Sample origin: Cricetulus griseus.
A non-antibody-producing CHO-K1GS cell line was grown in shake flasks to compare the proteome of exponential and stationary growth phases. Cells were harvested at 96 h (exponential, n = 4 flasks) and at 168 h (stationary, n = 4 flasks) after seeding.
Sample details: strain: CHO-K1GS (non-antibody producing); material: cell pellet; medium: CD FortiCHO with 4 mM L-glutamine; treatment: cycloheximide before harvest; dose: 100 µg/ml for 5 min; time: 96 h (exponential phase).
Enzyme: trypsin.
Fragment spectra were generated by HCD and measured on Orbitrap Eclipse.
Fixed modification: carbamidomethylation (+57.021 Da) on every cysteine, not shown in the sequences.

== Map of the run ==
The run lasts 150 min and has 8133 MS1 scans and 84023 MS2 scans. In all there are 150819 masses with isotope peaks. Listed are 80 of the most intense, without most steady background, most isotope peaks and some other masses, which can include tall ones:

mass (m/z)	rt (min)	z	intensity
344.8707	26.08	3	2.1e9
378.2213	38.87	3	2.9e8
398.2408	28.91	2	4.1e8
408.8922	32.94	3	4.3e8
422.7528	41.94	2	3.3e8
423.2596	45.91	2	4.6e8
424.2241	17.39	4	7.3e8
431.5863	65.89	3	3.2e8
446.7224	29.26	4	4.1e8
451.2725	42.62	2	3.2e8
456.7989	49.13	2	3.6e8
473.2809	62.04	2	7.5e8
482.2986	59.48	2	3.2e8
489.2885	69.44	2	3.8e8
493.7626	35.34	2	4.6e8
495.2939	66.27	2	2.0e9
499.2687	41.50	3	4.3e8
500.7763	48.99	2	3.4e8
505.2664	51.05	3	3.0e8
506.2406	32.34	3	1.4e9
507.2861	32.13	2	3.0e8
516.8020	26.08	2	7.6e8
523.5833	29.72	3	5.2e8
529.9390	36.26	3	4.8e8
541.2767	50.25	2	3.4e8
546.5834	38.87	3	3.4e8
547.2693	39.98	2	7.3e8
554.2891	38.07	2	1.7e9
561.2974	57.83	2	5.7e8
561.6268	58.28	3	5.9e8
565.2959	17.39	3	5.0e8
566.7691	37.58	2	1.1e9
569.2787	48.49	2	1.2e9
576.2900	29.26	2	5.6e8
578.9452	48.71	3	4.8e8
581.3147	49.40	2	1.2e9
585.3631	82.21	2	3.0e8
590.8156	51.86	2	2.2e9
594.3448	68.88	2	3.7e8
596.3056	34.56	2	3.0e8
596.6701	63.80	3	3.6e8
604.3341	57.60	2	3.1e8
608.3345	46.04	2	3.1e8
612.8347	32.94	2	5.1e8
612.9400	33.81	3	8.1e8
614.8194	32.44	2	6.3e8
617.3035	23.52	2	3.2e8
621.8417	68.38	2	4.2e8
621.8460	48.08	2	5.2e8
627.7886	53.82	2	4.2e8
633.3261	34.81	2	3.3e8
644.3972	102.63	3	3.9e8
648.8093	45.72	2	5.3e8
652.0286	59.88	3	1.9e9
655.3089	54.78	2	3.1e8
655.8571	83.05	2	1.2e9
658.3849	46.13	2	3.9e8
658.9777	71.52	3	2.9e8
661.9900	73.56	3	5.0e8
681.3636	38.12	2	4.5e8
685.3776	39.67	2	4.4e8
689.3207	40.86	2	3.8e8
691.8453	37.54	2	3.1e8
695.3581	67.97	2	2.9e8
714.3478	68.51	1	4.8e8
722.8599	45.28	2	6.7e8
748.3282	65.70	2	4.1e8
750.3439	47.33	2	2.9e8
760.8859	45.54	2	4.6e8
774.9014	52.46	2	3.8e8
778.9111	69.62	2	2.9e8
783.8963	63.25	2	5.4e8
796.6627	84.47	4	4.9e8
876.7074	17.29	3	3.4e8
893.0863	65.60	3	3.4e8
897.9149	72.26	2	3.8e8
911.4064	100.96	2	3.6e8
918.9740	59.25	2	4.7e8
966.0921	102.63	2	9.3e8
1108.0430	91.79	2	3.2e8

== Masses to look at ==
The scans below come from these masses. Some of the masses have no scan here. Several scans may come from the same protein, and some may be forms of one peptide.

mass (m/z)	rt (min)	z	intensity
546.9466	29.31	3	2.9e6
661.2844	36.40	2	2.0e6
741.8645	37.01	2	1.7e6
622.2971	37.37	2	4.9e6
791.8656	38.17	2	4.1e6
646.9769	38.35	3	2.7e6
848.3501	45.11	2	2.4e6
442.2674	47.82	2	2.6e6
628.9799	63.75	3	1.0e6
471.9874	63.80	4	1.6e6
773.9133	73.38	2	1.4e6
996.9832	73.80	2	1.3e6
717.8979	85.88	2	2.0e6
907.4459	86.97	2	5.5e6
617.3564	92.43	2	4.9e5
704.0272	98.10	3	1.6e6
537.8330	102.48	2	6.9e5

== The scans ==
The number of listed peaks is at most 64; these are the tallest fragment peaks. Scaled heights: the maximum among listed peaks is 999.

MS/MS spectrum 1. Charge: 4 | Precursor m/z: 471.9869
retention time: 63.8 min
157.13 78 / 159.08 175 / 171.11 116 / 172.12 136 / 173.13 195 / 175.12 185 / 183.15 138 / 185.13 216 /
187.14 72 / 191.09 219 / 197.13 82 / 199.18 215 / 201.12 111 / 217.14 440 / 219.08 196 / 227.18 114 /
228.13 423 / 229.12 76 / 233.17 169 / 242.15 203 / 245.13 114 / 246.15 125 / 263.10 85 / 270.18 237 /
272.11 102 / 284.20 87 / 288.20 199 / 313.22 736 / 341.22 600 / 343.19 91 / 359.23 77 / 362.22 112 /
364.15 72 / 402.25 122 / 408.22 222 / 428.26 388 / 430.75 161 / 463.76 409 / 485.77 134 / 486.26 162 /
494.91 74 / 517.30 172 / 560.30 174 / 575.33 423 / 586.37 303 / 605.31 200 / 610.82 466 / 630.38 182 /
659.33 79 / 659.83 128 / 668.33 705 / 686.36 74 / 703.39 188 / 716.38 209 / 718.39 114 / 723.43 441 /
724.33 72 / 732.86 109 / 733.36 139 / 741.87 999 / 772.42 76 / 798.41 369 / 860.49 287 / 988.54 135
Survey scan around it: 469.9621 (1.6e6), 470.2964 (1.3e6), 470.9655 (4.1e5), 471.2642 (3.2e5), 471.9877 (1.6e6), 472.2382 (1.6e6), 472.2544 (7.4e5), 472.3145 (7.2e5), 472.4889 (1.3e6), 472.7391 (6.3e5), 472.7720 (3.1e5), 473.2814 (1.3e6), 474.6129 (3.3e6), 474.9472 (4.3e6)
Putative peptide: ASMLFDTMQHHLALNR, near certain
Labelled peaks: {"y12++": 741.87, "y11++": 668.33, "y10++": 610.82, "y6+": 723.43, "int(ML-CO)": 217.14, "int(LN)": 228.13, "y13++": 798.41, "y5+": 586.37, "y7+": 860.49, "int(SM-CO)": 191.09, "int(LA)": 185.13, "y15+++": 605.31, "int(SM)": 219.08, "y1+": 175.12, "b2+": 159.08, "y9++": 560.30, "y8-NH3++": 486.26, "y7++": 430.75, "y12-NH3++": 733.36, "y8+": 988.54, "y11-NH3++": 659.83, "y3+": 402.25, "int(ML)": 245.13, "y6++": 362.22, "y12-H2O++": 732.86, "b3-H2O+": 272.11, "int(FD)": 263.10, "y11-H2O++": 659.33, "int(LA-CO)": 157.13, "y12+++": 494.91, "int(FDT)": 364.15}

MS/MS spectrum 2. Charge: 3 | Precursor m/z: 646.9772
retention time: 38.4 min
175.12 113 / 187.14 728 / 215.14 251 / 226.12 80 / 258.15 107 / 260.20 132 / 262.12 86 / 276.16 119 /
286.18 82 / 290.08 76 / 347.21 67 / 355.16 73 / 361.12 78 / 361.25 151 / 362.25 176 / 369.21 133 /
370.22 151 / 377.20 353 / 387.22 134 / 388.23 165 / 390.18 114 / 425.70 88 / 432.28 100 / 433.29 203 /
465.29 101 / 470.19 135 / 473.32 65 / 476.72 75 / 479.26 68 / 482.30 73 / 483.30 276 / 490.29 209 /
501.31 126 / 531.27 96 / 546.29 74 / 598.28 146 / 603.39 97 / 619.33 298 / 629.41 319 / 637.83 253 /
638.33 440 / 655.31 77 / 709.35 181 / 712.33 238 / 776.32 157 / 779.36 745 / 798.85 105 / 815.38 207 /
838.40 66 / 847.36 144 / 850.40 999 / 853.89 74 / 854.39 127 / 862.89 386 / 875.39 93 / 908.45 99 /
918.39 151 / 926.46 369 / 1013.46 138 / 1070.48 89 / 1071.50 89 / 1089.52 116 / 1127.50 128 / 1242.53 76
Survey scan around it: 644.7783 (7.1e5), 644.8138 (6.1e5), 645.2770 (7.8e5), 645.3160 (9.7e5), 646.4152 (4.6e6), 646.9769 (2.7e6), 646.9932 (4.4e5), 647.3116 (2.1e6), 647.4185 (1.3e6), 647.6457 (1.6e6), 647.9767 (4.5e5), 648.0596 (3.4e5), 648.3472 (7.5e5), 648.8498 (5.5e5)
Putative peptide: TIKPQEDGGYACEITEK, near certain
Labelled peaks: {"y7+": 850.40, "y6+": 779.36, "a2+": 187.14, "y15++": 862.89, "b9+": 926.46, "y3+": 377.20, "y5+": 619.33, "b2+": 215.14, "y4+": 490.29, "y8+": 1013.46, "int(PQED)": 470.19, "y10+": 1127.50, "y15-H2O++ isotope": 854.39, "y2+": 276.16, "b10+": 1089.52, "y6++": 390.18, "y2-H2O+": 258.15, "y14++": 798.85, "b9-H2O+": 908.45, "y9+": 1070.48, "y7++": 425.70, "int(PQ)": 226.12, "int(ACE)": 361.12, "y11+": 1242.53, "int(CE)": 290.08, "y15-H2O++": 853.89, "int(PQE)": 355.16}

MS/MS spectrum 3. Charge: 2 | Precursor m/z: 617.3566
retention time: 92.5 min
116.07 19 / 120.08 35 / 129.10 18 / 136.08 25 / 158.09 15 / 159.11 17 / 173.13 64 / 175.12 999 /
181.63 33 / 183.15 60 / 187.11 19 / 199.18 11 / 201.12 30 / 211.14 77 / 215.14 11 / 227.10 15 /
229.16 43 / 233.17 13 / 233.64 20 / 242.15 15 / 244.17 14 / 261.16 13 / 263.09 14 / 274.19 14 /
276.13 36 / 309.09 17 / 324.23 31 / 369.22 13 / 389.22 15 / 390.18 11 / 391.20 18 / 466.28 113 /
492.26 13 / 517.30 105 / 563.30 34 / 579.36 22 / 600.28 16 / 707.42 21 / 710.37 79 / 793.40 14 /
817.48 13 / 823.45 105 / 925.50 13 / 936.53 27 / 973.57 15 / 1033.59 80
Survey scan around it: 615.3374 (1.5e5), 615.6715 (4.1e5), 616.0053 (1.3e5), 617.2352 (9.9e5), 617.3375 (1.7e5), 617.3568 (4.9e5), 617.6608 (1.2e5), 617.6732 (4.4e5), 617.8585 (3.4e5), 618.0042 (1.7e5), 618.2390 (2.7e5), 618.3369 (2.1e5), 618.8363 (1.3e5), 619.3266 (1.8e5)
Putative peptide: TVPLLFASMVR, near certain
Labelled peaks: {"y1+": 175.12, "y7+": 823.45, "y9++": 517.30, "y9+": 1033.59, "y6+": 710.37, "int(PL)": 211.14, "a2+": 173.13, "int(PL-CO)": 183.15, "immonium F": 120.08, "y5+": 563.30, "int(PLL)": 324.23, "b2+": 201.12, "y8+": 936.53, "y1-NH3+": 158.09, "y2+": 274.19, "int(LF-CO)": 233.17, "y4+": 492.26, "int(LF)": 261.16}
Further peaks fit a co-eluting peptide: SVLQAAAAAAASMQLPPPR/3 at m/z 617.34, with b2+ 187.11, y3+ 369.22, y4+ 466.28, y5+ 579.36, y6+ 707.42, y8+ 925.50

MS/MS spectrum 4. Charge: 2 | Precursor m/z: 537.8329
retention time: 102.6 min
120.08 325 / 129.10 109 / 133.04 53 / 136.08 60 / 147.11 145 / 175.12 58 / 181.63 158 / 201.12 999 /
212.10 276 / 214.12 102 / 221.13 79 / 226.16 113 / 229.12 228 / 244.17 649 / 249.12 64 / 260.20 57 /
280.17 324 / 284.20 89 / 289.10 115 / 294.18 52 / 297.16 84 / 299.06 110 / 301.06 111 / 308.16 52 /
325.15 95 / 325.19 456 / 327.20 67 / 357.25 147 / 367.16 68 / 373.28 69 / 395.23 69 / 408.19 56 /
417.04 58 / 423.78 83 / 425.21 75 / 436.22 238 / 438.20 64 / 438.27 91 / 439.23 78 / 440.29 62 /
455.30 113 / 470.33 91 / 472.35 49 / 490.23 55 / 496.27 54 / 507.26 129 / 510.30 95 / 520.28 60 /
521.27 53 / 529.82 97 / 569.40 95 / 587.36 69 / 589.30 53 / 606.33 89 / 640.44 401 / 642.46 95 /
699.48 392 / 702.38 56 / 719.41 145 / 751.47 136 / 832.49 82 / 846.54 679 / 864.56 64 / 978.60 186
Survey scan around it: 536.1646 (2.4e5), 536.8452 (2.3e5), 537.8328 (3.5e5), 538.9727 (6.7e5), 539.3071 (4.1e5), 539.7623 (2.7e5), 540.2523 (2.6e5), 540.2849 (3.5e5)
Putative peptide: DIFGGIVLLK, near certain
Labelled peaks: {"a2+": 201.12, "y8+": 846.54, "y7+": 699.48, "immonium F": 120.08, "b2+": 229.12, "y1+": 147.11, "y1-H2O+": 129.10, "y6+": 642.46, "y8++": 423.78, "y3+": 373.28, "int(GGIV)": 327.20, "y2+": 260.20, "b7+": 702.38, "b5+": 490.23, "y4+": 472.35}

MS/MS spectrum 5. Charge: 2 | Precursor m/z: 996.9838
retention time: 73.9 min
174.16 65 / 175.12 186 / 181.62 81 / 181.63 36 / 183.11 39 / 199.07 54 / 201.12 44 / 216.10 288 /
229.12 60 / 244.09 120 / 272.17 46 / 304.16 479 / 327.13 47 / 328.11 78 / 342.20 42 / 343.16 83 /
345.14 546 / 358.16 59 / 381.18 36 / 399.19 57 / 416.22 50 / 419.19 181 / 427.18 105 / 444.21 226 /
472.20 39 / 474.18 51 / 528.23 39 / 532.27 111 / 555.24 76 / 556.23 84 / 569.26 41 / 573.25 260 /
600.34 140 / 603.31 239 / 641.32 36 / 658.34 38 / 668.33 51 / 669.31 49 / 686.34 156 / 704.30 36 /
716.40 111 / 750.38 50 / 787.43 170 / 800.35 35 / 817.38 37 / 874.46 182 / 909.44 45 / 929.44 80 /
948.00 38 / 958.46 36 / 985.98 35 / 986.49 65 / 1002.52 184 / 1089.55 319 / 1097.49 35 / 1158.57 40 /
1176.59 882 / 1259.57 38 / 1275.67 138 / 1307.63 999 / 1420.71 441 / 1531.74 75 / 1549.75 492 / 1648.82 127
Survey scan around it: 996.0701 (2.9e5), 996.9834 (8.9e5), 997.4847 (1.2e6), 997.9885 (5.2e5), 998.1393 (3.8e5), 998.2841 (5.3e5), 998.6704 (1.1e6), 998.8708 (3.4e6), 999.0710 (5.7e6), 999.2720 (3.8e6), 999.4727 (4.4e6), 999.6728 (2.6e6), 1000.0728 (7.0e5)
Putative peptide: TNEVEIMSSQSALALDER, near certain
Labelled peaks: {"y12+": 1307.63, "y11+": 1176.59, "b3+": 345.14, "y14+": 1549.75, "y2+": 304.16, "y13+": 1420.71, "y10+": 1089.55, "b2+": 216.10, "b5+": 573.25, "y5+": 603.31, "b4+": 444.21, "y1+": 175.12, "y9+": 1002.52, "y8+": 874.46, "y3+": 419.19, "y7+": 787.43, "b6+": 686.34, "y15+": 1648.82, "int(NE)": 244.09, "y4+": 532.27, "y6+": 716.40, "b4-NH3+": 427.18, "b5-NH3+": 556.23, "int(NEV)": 343.16, "b3-NH3+": 328.11, "b5-H2O+": 555.24, "y14-H2O+": 1531.74, "int(EV)": 229.12, "int(EVE)": 358.16, "b2-NH3+": 199.07, "b6-H2O+": 668.33, "a4+": 416.22, "b6-NH3+": 669.31, "b3-H2O+": 327.13, "int(EV-CO)": 201.12, "int(VEI)": 342.20, "y11-H2O+": 1158.57, "int(NEVE)": 472.20, "b12-H2O+": 1259.57, "a6+": 658.34, "b7+": 817.38, "b7-NH3+": 800.35}

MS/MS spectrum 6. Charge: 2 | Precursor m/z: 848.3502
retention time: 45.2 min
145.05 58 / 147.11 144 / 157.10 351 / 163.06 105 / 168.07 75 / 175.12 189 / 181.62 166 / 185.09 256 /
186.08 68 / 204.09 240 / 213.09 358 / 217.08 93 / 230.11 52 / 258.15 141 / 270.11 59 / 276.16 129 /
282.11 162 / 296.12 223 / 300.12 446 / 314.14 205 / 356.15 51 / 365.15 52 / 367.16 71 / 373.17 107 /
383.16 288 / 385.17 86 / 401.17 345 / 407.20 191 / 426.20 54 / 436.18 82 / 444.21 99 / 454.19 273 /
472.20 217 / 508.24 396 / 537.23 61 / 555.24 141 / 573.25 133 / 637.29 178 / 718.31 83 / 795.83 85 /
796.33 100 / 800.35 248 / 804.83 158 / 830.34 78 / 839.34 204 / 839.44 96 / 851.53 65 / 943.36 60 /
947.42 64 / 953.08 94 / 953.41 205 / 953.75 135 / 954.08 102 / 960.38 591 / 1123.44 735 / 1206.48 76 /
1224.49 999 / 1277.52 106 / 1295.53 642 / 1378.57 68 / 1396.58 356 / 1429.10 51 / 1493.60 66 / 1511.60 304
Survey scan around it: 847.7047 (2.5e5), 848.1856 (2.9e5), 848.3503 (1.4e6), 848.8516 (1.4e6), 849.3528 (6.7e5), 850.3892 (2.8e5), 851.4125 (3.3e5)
Putative peptide: SPDTATYCYETMEK, near certain
Labelled peaks: {"y9+": 1224.49, "y8+": 1123.44, "y10+": 1295.53, "y7+": 960.38, "b3+": 300.12, "y4+": 508.24, "int(PD)": 213.09, "y11+": 1396.58, "a2+": 157.10, "b4+": 401.17, "y12+": 1511.60, "b4-H2O+": 383.16, "b5-H2O+": 454.19, "b2+": 185.09, "y6+": 800.35, "int(PDT-H2O)": 296.12, "b5+": 472.20, "int(PDT)": 314.14, "precursor-H2O++": 839.34, "y3+": 407.20, "y5+": 637.29, "b3-H2O+": 282.11, "y13++": 804.83, "y1+": 147.11, "b6-H2O+": 555.24, "y2-H2O+": 258.15, "b6+": 573.25, "y2+": 276.16, "a4+": 373.17, "y10-H2O+": 1277.52, "y13-H2O++ isotope": 796.33, "a5+": 444.21, "int(DT)": 217.08, "int(PDTA)": 385.17, "y13-H2O++": 795.83, "b7-H2O+": 718.31, "y9-H2O+": 1206.48, "y11-H2O+": 1378.57, "y12-H2O+": 1493.60, "y7-NH3+": 943.36}

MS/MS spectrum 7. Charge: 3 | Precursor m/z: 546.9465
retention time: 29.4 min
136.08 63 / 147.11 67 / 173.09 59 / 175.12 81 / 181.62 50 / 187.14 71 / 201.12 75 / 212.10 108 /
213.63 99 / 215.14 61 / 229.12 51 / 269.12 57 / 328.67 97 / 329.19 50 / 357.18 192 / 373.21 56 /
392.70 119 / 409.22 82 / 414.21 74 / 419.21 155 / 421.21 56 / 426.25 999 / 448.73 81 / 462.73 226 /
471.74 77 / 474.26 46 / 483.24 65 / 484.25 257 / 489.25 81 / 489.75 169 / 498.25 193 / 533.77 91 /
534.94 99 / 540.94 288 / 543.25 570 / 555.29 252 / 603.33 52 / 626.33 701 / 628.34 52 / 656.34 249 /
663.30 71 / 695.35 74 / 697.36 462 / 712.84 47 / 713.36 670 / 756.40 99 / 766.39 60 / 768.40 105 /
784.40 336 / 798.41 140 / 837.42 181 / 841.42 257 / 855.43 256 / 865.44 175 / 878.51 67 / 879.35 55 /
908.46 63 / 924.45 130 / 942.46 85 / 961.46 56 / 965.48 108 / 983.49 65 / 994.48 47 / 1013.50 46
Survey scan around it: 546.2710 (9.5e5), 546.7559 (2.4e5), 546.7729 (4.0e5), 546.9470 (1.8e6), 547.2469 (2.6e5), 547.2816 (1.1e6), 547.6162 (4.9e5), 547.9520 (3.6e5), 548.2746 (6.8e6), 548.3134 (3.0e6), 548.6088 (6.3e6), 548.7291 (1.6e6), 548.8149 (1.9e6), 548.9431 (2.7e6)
Putative peptide: RADAELGAGTAAEPGPR, near certain
Labelled peaks: {"y4+": 426.25, "y6+": 626.33, "b7+": 713.36, "b5+": 543.25, "y7+": 697.36, "b8+": 784.40, "precursor-H2O+++": 540.94, "b9+": 841.42, "y9+": 855.43, "y5+": 555.29, "b6+": 656.34, "b10-H2O++": 462.73, "b11-H2O++": 498.25, "b7++": 357.18, "y9-H2O+": 837.42, "y9-H2O++": 419.21, "y8+": 798.41, "b10-H2O+": 924.45, "b8++": 392.70, "y11-H2O+": 965.48, "a8+": 756.40, "y4++": 213.63, "b6++": 328.67, "b12-H2O++": 533.77, "b10+": 942.46, "y4-NH3+": 409.22, "y1+": 175.12, "b10++": 471.74, "b7-H2O+": 695.35, "b4+": 414.21, "y11-H2O++": 483.24, "y11+": 983.49, "y10-H2O+": 908.46, "b8-H2O+": 766.39, "int(TA)": 173.09, "b9++": 421.21, "a6+": 628.34, "y3+": 329.19, "b11+": 1013.50}

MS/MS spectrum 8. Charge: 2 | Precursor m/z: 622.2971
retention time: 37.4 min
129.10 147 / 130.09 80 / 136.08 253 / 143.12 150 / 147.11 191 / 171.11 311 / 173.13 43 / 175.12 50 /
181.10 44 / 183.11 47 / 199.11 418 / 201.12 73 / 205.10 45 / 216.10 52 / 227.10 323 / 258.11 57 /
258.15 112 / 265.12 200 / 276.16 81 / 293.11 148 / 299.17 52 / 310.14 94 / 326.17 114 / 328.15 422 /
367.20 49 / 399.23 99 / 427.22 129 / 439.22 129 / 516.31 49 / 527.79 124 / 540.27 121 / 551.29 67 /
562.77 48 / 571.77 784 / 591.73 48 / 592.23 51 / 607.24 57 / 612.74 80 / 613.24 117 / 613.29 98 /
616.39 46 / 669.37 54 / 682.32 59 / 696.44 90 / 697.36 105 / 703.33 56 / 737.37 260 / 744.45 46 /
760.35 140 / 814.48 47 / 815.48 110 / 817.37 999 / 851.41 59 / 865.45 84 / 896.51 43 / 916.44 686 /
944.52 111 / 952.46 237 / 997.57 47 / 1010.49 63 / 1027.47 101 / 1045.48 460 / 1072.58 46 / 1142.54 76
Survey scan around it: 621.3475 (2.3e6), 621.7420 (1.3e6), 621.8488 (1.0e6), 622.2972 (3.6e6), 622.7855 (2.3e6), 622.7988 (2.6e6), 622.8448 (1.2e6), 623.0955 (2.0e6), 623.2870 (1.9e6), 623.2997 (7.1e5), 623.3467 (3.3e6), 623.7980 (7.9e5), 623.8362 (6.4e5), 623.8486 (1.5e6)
Putative peptide: TPEVGGYTYEK, near certain
Labelled peaks: {"y7+": 817.37, "y10++": 571.77, "y8+": 916.44, "y9+": 1045.48, "b3+": 328.15, "b2+": 199.11, "int(PE)": 227.10, "a2+": 171.11, "immonium Y": 136.08, "int(YT)": 265.12, "y1+": 147.11, "y1-H2O+": 129.10, "y6+": 760.35, "y3+": 439.22, "b4+": 427.22, "y4+": 540.27, "int(PEV)": 326.17, "y2-H2O+": 258.15, "y9-H2O+": 1027.47, "a4+": 399.23, "precursor-H2O++": 613.29, "b3-H2O+": 310.14, "y2+": 276.16, "y1-NH3+": 130.09, "y10+": 1142.54, "y5+": 703.33, "y10-H2O++": 562.77, "b2-H2O+": 181.10}
Further peaks fit a co-eluting peptide: YETNPCIGYK/2 at m/z 622.79, with b2+ 293.11, y3+ 367.20, y6+ 737.37, y7+ 851.41, y8+ 952.46

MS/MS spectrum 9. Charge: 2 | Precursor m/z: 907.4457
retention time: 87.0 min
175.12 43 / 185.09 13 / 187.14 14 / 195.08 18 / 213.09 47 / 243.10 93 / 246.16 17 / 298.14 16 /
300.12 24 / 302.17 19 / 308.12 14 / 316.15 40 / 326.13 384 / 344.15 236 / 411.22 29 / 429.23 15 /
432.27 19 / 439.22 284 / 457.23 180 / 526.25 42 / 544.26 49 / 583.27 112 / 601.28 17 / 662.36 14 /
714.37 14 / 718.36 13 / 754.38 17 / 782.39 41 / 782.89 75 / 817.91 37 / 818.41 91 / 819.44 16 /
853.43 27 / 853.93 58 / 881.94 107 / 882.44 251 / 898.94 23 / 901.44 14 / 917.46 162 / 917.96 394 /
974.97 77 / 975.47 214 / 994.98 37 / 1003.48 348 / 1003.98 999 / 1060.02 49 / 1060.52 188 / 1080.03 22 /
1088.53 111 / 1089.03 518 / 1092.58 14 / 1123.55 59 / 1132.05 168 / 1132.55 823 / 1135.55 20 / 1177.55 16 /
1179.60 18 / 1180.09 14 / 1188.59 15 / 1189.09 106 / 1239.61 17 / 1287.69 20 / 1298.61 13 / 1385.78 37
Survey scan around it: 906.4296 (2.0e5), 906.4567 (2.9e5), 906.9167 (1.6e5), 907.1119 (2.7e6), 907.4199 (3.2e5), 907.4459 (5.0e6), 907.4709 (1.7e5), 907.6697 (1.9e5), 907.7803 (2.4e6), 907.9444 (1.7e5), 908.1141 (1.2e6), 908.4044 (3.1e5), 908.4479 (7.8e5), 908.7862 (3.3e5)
Putative peptide: QLDDYSSSVANFLQAR, very likely
Labelled peaks: {"y1+": 175.12, "precursor-NH3++": 898.94, "y11+": 1179.60, "y2+": 246.16, "y7+": 819.44, "y10+": 1092.58}

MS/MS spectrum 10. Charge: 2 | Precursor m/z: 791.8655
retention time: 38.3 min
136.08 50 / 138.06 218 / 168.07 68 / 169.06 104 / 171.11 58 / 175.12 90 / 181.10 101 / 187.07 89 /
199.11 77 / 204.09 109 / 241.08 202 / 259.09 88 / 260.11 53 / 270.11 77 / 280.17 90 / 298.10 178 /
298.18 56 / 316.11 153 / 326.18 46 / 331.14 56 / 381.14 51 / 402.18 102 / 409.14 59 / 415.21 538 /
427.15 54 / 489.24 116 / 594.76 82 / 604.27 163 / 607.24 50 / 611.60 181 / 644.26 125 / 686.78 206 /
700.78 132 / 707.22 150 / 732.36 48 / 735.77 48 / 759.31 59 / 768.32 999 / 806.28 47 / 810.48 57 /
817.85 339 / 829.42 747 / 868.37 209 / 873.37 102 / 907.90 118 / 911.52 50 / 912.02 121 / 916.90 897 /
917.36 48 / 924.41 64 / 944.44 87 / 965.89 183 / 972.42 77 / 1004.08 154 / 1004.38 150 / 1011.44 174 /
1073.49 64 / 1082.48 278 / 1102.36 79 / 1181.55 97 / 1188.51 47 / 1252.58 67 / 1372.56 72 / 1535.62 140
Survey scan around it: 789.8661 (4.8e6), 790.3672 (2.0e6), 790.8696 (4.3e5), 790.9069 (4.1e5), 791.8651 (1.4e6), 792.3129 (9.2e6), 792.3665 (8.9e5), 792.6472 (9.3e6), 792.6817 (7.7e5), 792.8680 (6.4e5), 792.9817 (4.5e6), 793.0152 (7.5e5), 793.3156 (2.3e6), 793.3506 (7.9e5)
Putative peptide: AGMAAVASSTSNCDLK, very likely
Labelled peaks: {"y10+": 1082.48, "y9+": 1011.44, "b5+": 402.18, "y11+": 1181.55, "y12+": 1252.58, "y8+": 924.41, "b4+": 331.14, "b3+": 260.11}

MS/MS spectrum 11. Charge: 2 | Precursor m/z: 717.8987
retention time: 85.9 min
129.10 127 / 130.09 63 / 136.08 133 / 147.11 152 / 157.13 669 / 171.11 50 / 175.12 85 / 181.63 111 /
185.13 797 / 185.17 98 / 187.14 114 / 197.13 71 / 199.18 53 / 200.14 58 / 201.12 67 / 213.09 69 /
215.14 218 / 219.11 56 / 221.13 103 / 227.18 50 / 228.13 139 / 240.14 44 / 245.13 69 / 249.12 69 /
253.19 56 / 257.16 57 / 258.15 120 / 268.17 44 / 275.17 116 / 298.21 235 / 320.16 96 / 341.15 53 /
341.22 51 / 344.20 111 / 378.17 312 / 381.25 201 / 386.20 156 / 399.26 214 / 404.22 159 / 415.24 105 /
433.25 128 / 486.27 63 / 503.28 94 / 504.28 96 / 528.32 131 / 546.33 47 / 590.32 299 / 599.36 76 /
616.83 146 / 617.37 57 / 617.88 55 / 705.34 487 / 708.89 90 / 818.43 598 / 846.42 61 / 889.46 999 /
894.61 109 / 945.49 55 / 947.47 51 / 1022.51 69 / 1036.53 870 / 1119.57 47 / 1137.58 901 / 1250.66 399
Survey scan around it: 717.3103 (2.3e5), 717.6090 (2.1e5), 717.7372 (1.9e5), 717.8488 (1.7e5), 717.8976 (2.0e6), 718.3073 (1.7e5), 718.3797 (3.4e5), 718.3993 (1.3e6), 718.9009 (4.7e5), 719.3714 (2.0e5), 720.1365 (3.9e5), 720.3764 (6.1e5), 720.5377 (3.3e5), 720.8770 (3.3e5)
Putative peptide: AILTFALDSVEQK, near certain
Labelled peaks: {"y8+": 889.46, "y10+": 1137.58, "y9+": 1036.53, "b2+": 185.13, "a2+": 157.13, "y7+": 818.43, "y6+": 705.34, "y11+": 1250.66, "y5+": 590.32, "b3+": 298.21, "int(LT)": 215.14, "b4+": 399.26, "b4-H2O+": 381.25, "y3+": 404.22, "y3-H2O+": 386.20, "y1+": 147.11, "y11-H2O++": 616.83, "b5-H2O+": 528.32, "int(LTFA)": 433.25, "y1-H2O+": 129.10, "y2-NH3+": 258.15, "y2+": 275.17, "int(LT-CO)": 187.14, "int(TF-CO)": 221.13, "int(TFA)": 320.16, "y4+": 503.28, "precursor-H2O++": 708.89, "b6-H2O+": 599.36, "int(LT-H2O)": 197.13, "int(TF)": 249.12, "y1-NH3+": 130.09, "y2-H2O+": 257.16, "b6+": 617.37, "int(FA)": 219.11, "int(IL-CO)": 199.18, "int(IL)": 227.18, "y10-H2O+": 1119.57, "b5+": 546.33}

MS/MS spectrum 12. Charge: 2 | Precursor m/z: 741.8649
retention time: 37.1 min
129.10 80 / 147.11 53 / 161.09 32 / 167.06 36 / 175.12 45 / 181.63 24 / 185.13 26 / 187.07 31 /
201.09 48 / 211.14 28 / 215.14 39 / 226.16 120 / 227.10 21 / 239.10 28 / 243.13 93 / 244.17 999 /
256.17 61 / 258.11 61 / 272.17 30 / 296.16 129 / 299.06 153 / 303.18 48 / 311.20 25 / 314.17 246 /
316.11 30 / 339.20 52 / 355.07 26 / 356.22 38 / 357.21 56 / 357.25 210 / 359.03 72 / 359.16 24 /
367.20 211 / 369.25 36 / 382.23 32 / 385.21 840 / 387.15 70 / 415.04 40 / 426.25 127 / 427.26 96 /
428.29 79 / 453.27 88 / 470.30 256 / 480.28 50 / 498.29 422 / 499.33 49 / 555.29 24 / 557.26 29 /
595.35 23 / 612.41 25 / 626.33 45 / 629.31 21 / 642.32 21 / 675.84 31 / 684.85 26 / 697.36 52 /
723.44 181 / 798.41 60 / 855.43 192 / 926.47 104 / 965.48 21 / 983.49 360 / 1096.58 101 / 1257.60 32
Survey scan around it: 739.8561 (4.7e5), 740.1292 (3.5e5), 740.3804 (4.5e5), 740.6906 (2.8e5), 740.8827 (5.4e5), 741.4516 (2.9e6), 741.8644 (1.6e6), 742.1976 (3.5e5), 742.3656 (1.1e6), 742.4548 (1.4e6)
Relative to scan 7, this peptide measures about 156.10 Da lighter. The peaks in common include scan 7's y1+, y4+, y5+, y6+, y7+, y8+, y9+ and y11+. Shifted by that mass: that scan's b4+ to 258.11 (b3+ here), b5+ to 387.15 (b4+ here), b7+ to 557.26 (b6+ here).
Putative peptide: ADAELGAGTAAEPGPR, near certain
Labelled peaks: {"y11+": 983.49, "int(AEL)": 314.17, "y9+": 855.43, "int(AEL-H2O)": 296.16, "y4+": 426.25, "y10+": 926.47, "y12+": 1096.58, "b4+": 387.15, "b3+": 258.11, "y8+": 798.41, "y7+": 697.36, "y6+": 626.33, "y1+": 175.12, "b2+": 187.07, "int(DAE)": 316.11, "y2+": 272.17, "b6+": 557.26, "y5+": 555.29, "a4+": 359.16, "y11-H2O+": 965.48}

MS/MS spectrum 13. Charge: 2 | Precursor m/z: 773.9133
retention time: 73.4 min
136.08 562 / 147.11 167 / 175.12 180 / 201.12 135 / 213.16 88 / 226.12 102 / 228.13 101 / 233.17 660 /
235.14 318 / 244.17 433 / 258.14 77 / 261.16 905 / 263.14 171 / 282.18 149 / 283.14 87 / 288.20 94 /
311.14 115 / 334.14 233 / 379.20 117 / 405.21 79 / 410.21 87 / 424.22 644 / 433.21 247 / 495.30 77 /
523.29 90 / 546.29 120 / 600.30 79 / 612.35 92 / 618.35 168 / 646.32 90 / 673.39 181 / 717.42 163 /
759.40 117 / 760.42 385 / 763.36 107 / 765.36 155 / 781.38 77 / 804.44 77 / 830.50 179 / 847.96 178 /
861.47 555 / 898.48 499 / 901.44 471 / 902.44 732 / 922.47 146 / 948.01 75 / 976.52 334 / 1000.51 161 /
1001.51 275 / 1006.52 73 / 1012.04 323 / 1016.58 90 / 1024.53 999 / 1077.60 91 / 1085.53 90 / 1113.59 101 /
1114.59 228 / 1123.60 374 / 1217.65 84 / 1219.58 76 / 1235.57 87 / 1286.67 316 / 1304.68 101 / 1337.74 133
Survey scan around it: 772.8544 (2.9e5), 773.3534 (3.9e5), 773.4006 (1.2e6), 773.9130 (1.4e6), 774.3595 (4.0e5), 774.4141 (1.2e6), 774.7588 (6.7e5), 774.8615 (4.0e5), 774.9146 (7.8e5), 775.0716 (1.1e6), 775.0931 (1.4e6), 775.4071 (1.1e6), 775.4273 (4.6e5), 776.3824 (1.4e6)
Putative peptide: LFYVYTSGTTGLPK, near certain
Labelled peaks: {"y10+": 1024.53, "b2+": 261.16, "a2+": 233.17, "b3+": 424.22, "immonium Y": 136.08, "y9+": 861.47, "y2+": 244.17, "y8+": 760.42, "y11+": 1123.60, "int(YV-CO)": 235.14, "y12+": 1286.67, "y7+": 673.39, "int(YV)": 263.14, "y1+": 147.11, "int(FY)": 311.14, "b4+": 523.29, "int(FYV)": 410.21, "int(FY-CO)": 283.14, "a4+": 495.30, "y10-H2O+": 1006.52}
Further peaks fit a co-eluting peptide: ADFVIVPSEGIENR/2 at m/z 773.40, with y1+ 175.12, b3+ 334.14, b4+ 433.21, b5+ 546.29, y8+ 901.44, y9+ 1000.51, y10+ 1113.59

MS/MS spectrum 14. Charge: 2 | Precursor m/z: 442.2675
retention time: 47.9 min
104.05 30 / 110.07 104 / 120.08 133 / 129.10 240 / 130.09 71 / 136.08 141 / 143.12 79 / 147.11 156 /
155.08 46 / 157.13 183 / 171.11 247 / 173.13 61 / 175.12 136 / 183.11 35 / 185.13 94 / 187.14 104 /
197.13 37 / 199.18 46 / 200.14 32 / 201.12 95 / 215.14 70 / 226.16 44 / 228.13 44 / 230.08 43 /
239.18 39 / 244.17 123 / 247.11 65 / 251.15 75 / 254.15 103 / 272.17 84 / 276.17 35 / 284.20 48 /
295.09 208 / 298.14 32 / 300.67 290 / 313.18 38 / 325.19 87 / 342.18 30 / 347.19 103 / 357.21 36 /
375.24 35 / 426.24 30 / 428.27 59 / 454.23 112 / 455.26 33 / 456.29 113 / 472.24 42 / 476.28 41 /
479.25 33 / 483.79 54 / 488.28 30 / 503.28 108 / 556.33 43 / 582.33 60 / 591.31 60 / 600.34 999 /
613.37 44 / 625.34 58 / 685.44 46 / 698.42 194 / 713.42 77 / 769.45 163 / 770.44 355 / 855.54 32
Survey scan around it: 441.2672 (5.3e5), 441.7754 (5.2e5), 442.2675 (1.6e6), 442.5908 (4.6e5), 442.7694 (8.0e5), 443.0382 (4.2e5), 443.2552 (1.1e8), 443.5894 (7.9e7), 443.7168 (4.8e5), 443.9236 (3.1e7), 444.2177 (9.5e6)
Putative peptide: IGLPGVAEK, near certain
Labelled peaks: {"y6+": 600.34, "y8+": 770.44, "y6++": 300.67, "b2+": 171.11, "y1-H2O+": 129.10, "y1+": 147.11, "int(PGVAE)": 454.23, "y5+": 503.28, "y3+": 347.19, "int(PGV)": 254.15, "int(GLPG)": 325.19, "a2+": 143.12, "y7+": 713.42, "y1-NH3+": 130.09, "y6-H2O+": 582.33, "b3+": 284.20, "int(PG)": 155.08, "int(GVA)": 228.13, "y7++": 357.21}

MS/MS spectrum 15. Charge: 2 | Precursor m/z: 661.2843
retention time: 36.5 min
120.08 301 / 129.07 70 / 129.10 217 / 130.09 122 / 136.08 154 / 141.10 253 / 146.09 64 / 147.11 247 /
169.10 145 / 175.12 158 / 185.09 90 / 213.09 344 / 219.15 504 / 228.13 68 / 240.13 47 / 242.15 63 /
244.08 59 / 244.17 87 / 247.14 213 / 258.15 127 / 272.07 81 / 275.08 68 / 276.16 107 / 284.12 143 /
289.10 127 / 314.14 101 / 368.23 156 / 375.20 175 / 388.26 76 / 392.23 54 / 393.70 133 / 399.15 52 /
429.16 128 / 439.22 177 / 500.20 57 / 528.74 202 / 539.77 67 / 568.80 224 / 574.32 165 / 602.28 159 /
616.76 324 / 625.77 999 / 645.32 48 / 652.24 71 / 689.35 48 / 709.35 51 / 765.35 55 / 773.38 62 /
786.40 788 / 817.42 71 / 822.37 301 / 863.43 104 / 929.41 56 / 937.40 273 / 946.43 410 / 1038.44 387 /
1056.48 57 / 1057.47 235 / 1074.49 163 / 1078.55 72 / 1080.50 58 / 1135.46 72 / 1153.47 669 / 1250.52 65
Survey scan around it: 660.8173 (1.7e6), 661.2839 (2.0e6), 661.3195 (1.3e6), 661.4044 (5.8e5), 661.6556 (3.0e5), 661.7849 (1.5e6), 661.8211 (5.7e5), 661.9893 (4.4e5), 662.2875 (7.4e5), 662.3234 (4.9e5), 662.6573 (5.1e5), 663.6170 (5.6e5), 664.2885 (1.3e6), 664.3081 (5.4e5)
Putative peptide: APDTDGYYYEK, near certain
Labelled peaks: {"y10++": 625.77, "y9+": 1153.47, "y8+": 1038.44, "int(PD)": 213.09, "y10-H2O++": 616.76, "y6+": 822.37, "y7+": 937.40, "a2+": 141.10, "y1+": 147.11, "y1-H2O+": 129.10, "y3+": 439.22, "y4+": 602.28, "immonium Y": 136.08, "b2+": 169.10, "b3+": 284.12, "int(PDTD)": 429.16, "y2-H2O+": 258.15, "y1-NH3+": 130.09, "y2+": 276.16, "int(PDT)": 314.14, "int(PD-CO)": 185.09, "y9-H2O+": 1135.46, "y10+": 1250.52, "b5+": 500.20, "y5+": 765.35}
Further peaks fit a co-eluting peptide: FVQCPDGELQK/2 at m/z 660.82, with b2+ 247.14, b3+ 375.20, y3+ 388.26, y5+ 574.32, y6+ 689.35, y7+ 786.40, y8+ 946.43, y9+ 1074.49

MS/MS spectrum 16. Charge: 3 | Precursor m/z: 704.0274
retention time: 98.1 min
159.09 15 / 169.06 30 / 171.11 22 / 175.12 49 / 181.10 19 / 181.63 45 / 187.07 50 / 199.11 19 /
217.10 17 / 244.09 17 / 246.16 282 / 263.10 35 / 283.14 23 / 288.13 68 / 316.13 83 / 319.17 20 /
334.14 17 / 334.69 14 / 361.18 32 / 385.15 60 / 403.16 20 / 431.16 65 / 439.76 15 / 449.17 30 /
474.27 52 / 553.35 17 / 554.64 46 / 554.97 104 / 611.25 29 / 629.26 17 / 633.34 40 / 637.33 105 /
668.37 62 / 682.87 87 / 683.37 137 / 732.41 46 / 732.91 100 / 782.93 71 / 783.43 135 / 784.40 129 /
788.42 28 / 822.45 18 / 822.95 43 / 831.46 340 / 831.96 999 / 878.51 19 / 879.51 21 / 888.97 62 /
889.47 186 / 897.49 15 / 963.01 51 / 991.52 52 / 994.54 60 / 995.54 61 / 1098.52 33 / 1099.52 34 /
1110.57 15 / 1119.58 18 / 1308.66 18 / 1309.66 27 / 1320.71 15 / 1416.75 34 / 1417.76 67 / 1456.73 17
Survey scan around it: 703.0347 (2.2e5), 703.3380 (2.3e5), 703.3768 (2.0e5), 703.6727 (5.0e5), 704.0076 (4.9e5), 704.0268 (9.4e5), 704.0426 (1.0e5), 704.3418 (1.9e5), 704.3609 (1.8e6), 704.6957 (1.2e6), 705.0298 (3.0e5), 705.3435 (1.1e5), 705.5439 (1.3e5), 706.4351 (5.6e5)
Putative peptide: EGFDPTVVRDPLFYLDAR, near certain
Labelled peaks: {"y14++": 831.46, "y2+": 246.16, "y11++ isotope": 683.37, "y6+": 784.40, "y5+": 637.33, "y11++": 682.87, "b3-H2O+": 316.13, "y13++": 782.93, "b4-H2O+": 431.16, "y15++": 888.97, "int(PTVVRD)": 668.37, "y8+ isotope": 995.54, "y8+": 994.54, "y4+": 474.27, "b2+": 187.07, "y1+": 175.12, "y12++": 732.41, "y14-NH3++": 822.95, "y10++": 633.34, "int(FD)": 263.10, "b10-H2O+ isotope": 1099.52, "b10-H2O+": 1098.52, "y3+": 361.18, "b4+": 449.17, "b2-H2O+": 169.06, "b12-H2O+ isotope": 1309.66, "int(PT-CO)": 171.11, "y5++": 319.17, "y3++": 181.10, "int(PT)": 199.11, "y14-H2O++": 822.45, "b12-H2O+": 1308.66, "b6-H2O+": 629.26, "int(PTVVR)": 553.35, "b3+": 334.14, "y7+": 897.49}

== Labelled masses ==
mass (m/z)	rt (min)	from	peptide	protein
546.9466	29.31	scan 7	RADAELGAGTAAEPGPR	Exosc5
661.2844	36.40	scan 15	APDTDGYYYEK	Map1b
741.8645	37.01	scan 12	ADAELGAGTAAEPGPR	Exosc5
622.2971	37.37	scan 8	TPEVGGYTYEK	Map1b
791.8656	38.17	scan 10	AGMAAVASSTSNCDLK	Slc27a4
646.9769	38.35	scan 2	TIKPQEDGGYACEITEK	Map1b
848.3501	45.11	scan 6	SPDTATYCYETMEK	Map1b
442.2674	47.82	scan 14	IGLPGVAEK	Exosc5
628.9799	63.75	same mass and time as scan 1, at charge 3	ASMLFDTMQHHLALNR	Map1b
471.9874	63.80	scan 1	ASMLFDTMQHHLALNR	Map1b
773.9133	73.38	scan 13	LFYVYTSGTTGLPK	Slc27a4
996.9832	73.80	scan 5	TNEVEIMSSQSALALDER	Map1b
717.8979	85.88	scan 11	AILTFALDSVEQK	Exosc5
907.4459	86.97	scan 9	QLDDYSSSVANFLQAR	Slc27a4
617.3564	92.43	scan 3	TVPLLFASMVR	Slc27a4
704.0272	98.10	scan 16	EGFDPTVVRDPLFYLDAR	Slc27a4
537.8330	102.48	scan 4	DIFGGIVLLK	Slc27a4

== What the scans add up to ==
- Scans 1, 2, 5, 6, 8 and 15: 6 peptides of Microtubule-associated protein 1B isoform X2 (Map1b, A0A9J7GQS9). These scans cover residues 1509-1526, 1865-1880, 1929-1939, 1960-1976, 1997-2007 and 2065-2078 of its 2499 residues.
- Scans 3, 4, 9, 10, 13 and 16: 6 peptides of Arachidonate--CoA ligase (Slc27a4, A0A9J7GBT7). These scans cover residues 52-61, 75-85, 106-121, 241-254, 548-563 and 604-621 of its 643 residues.
- Scans 7, 11, 12 and 14: 4 peptides of Exosome complex component RRP46 (Exosc5, A0A8C2MBR6). These scans cover residues 6-22, 84-92 and 179-191 of its 235 residues.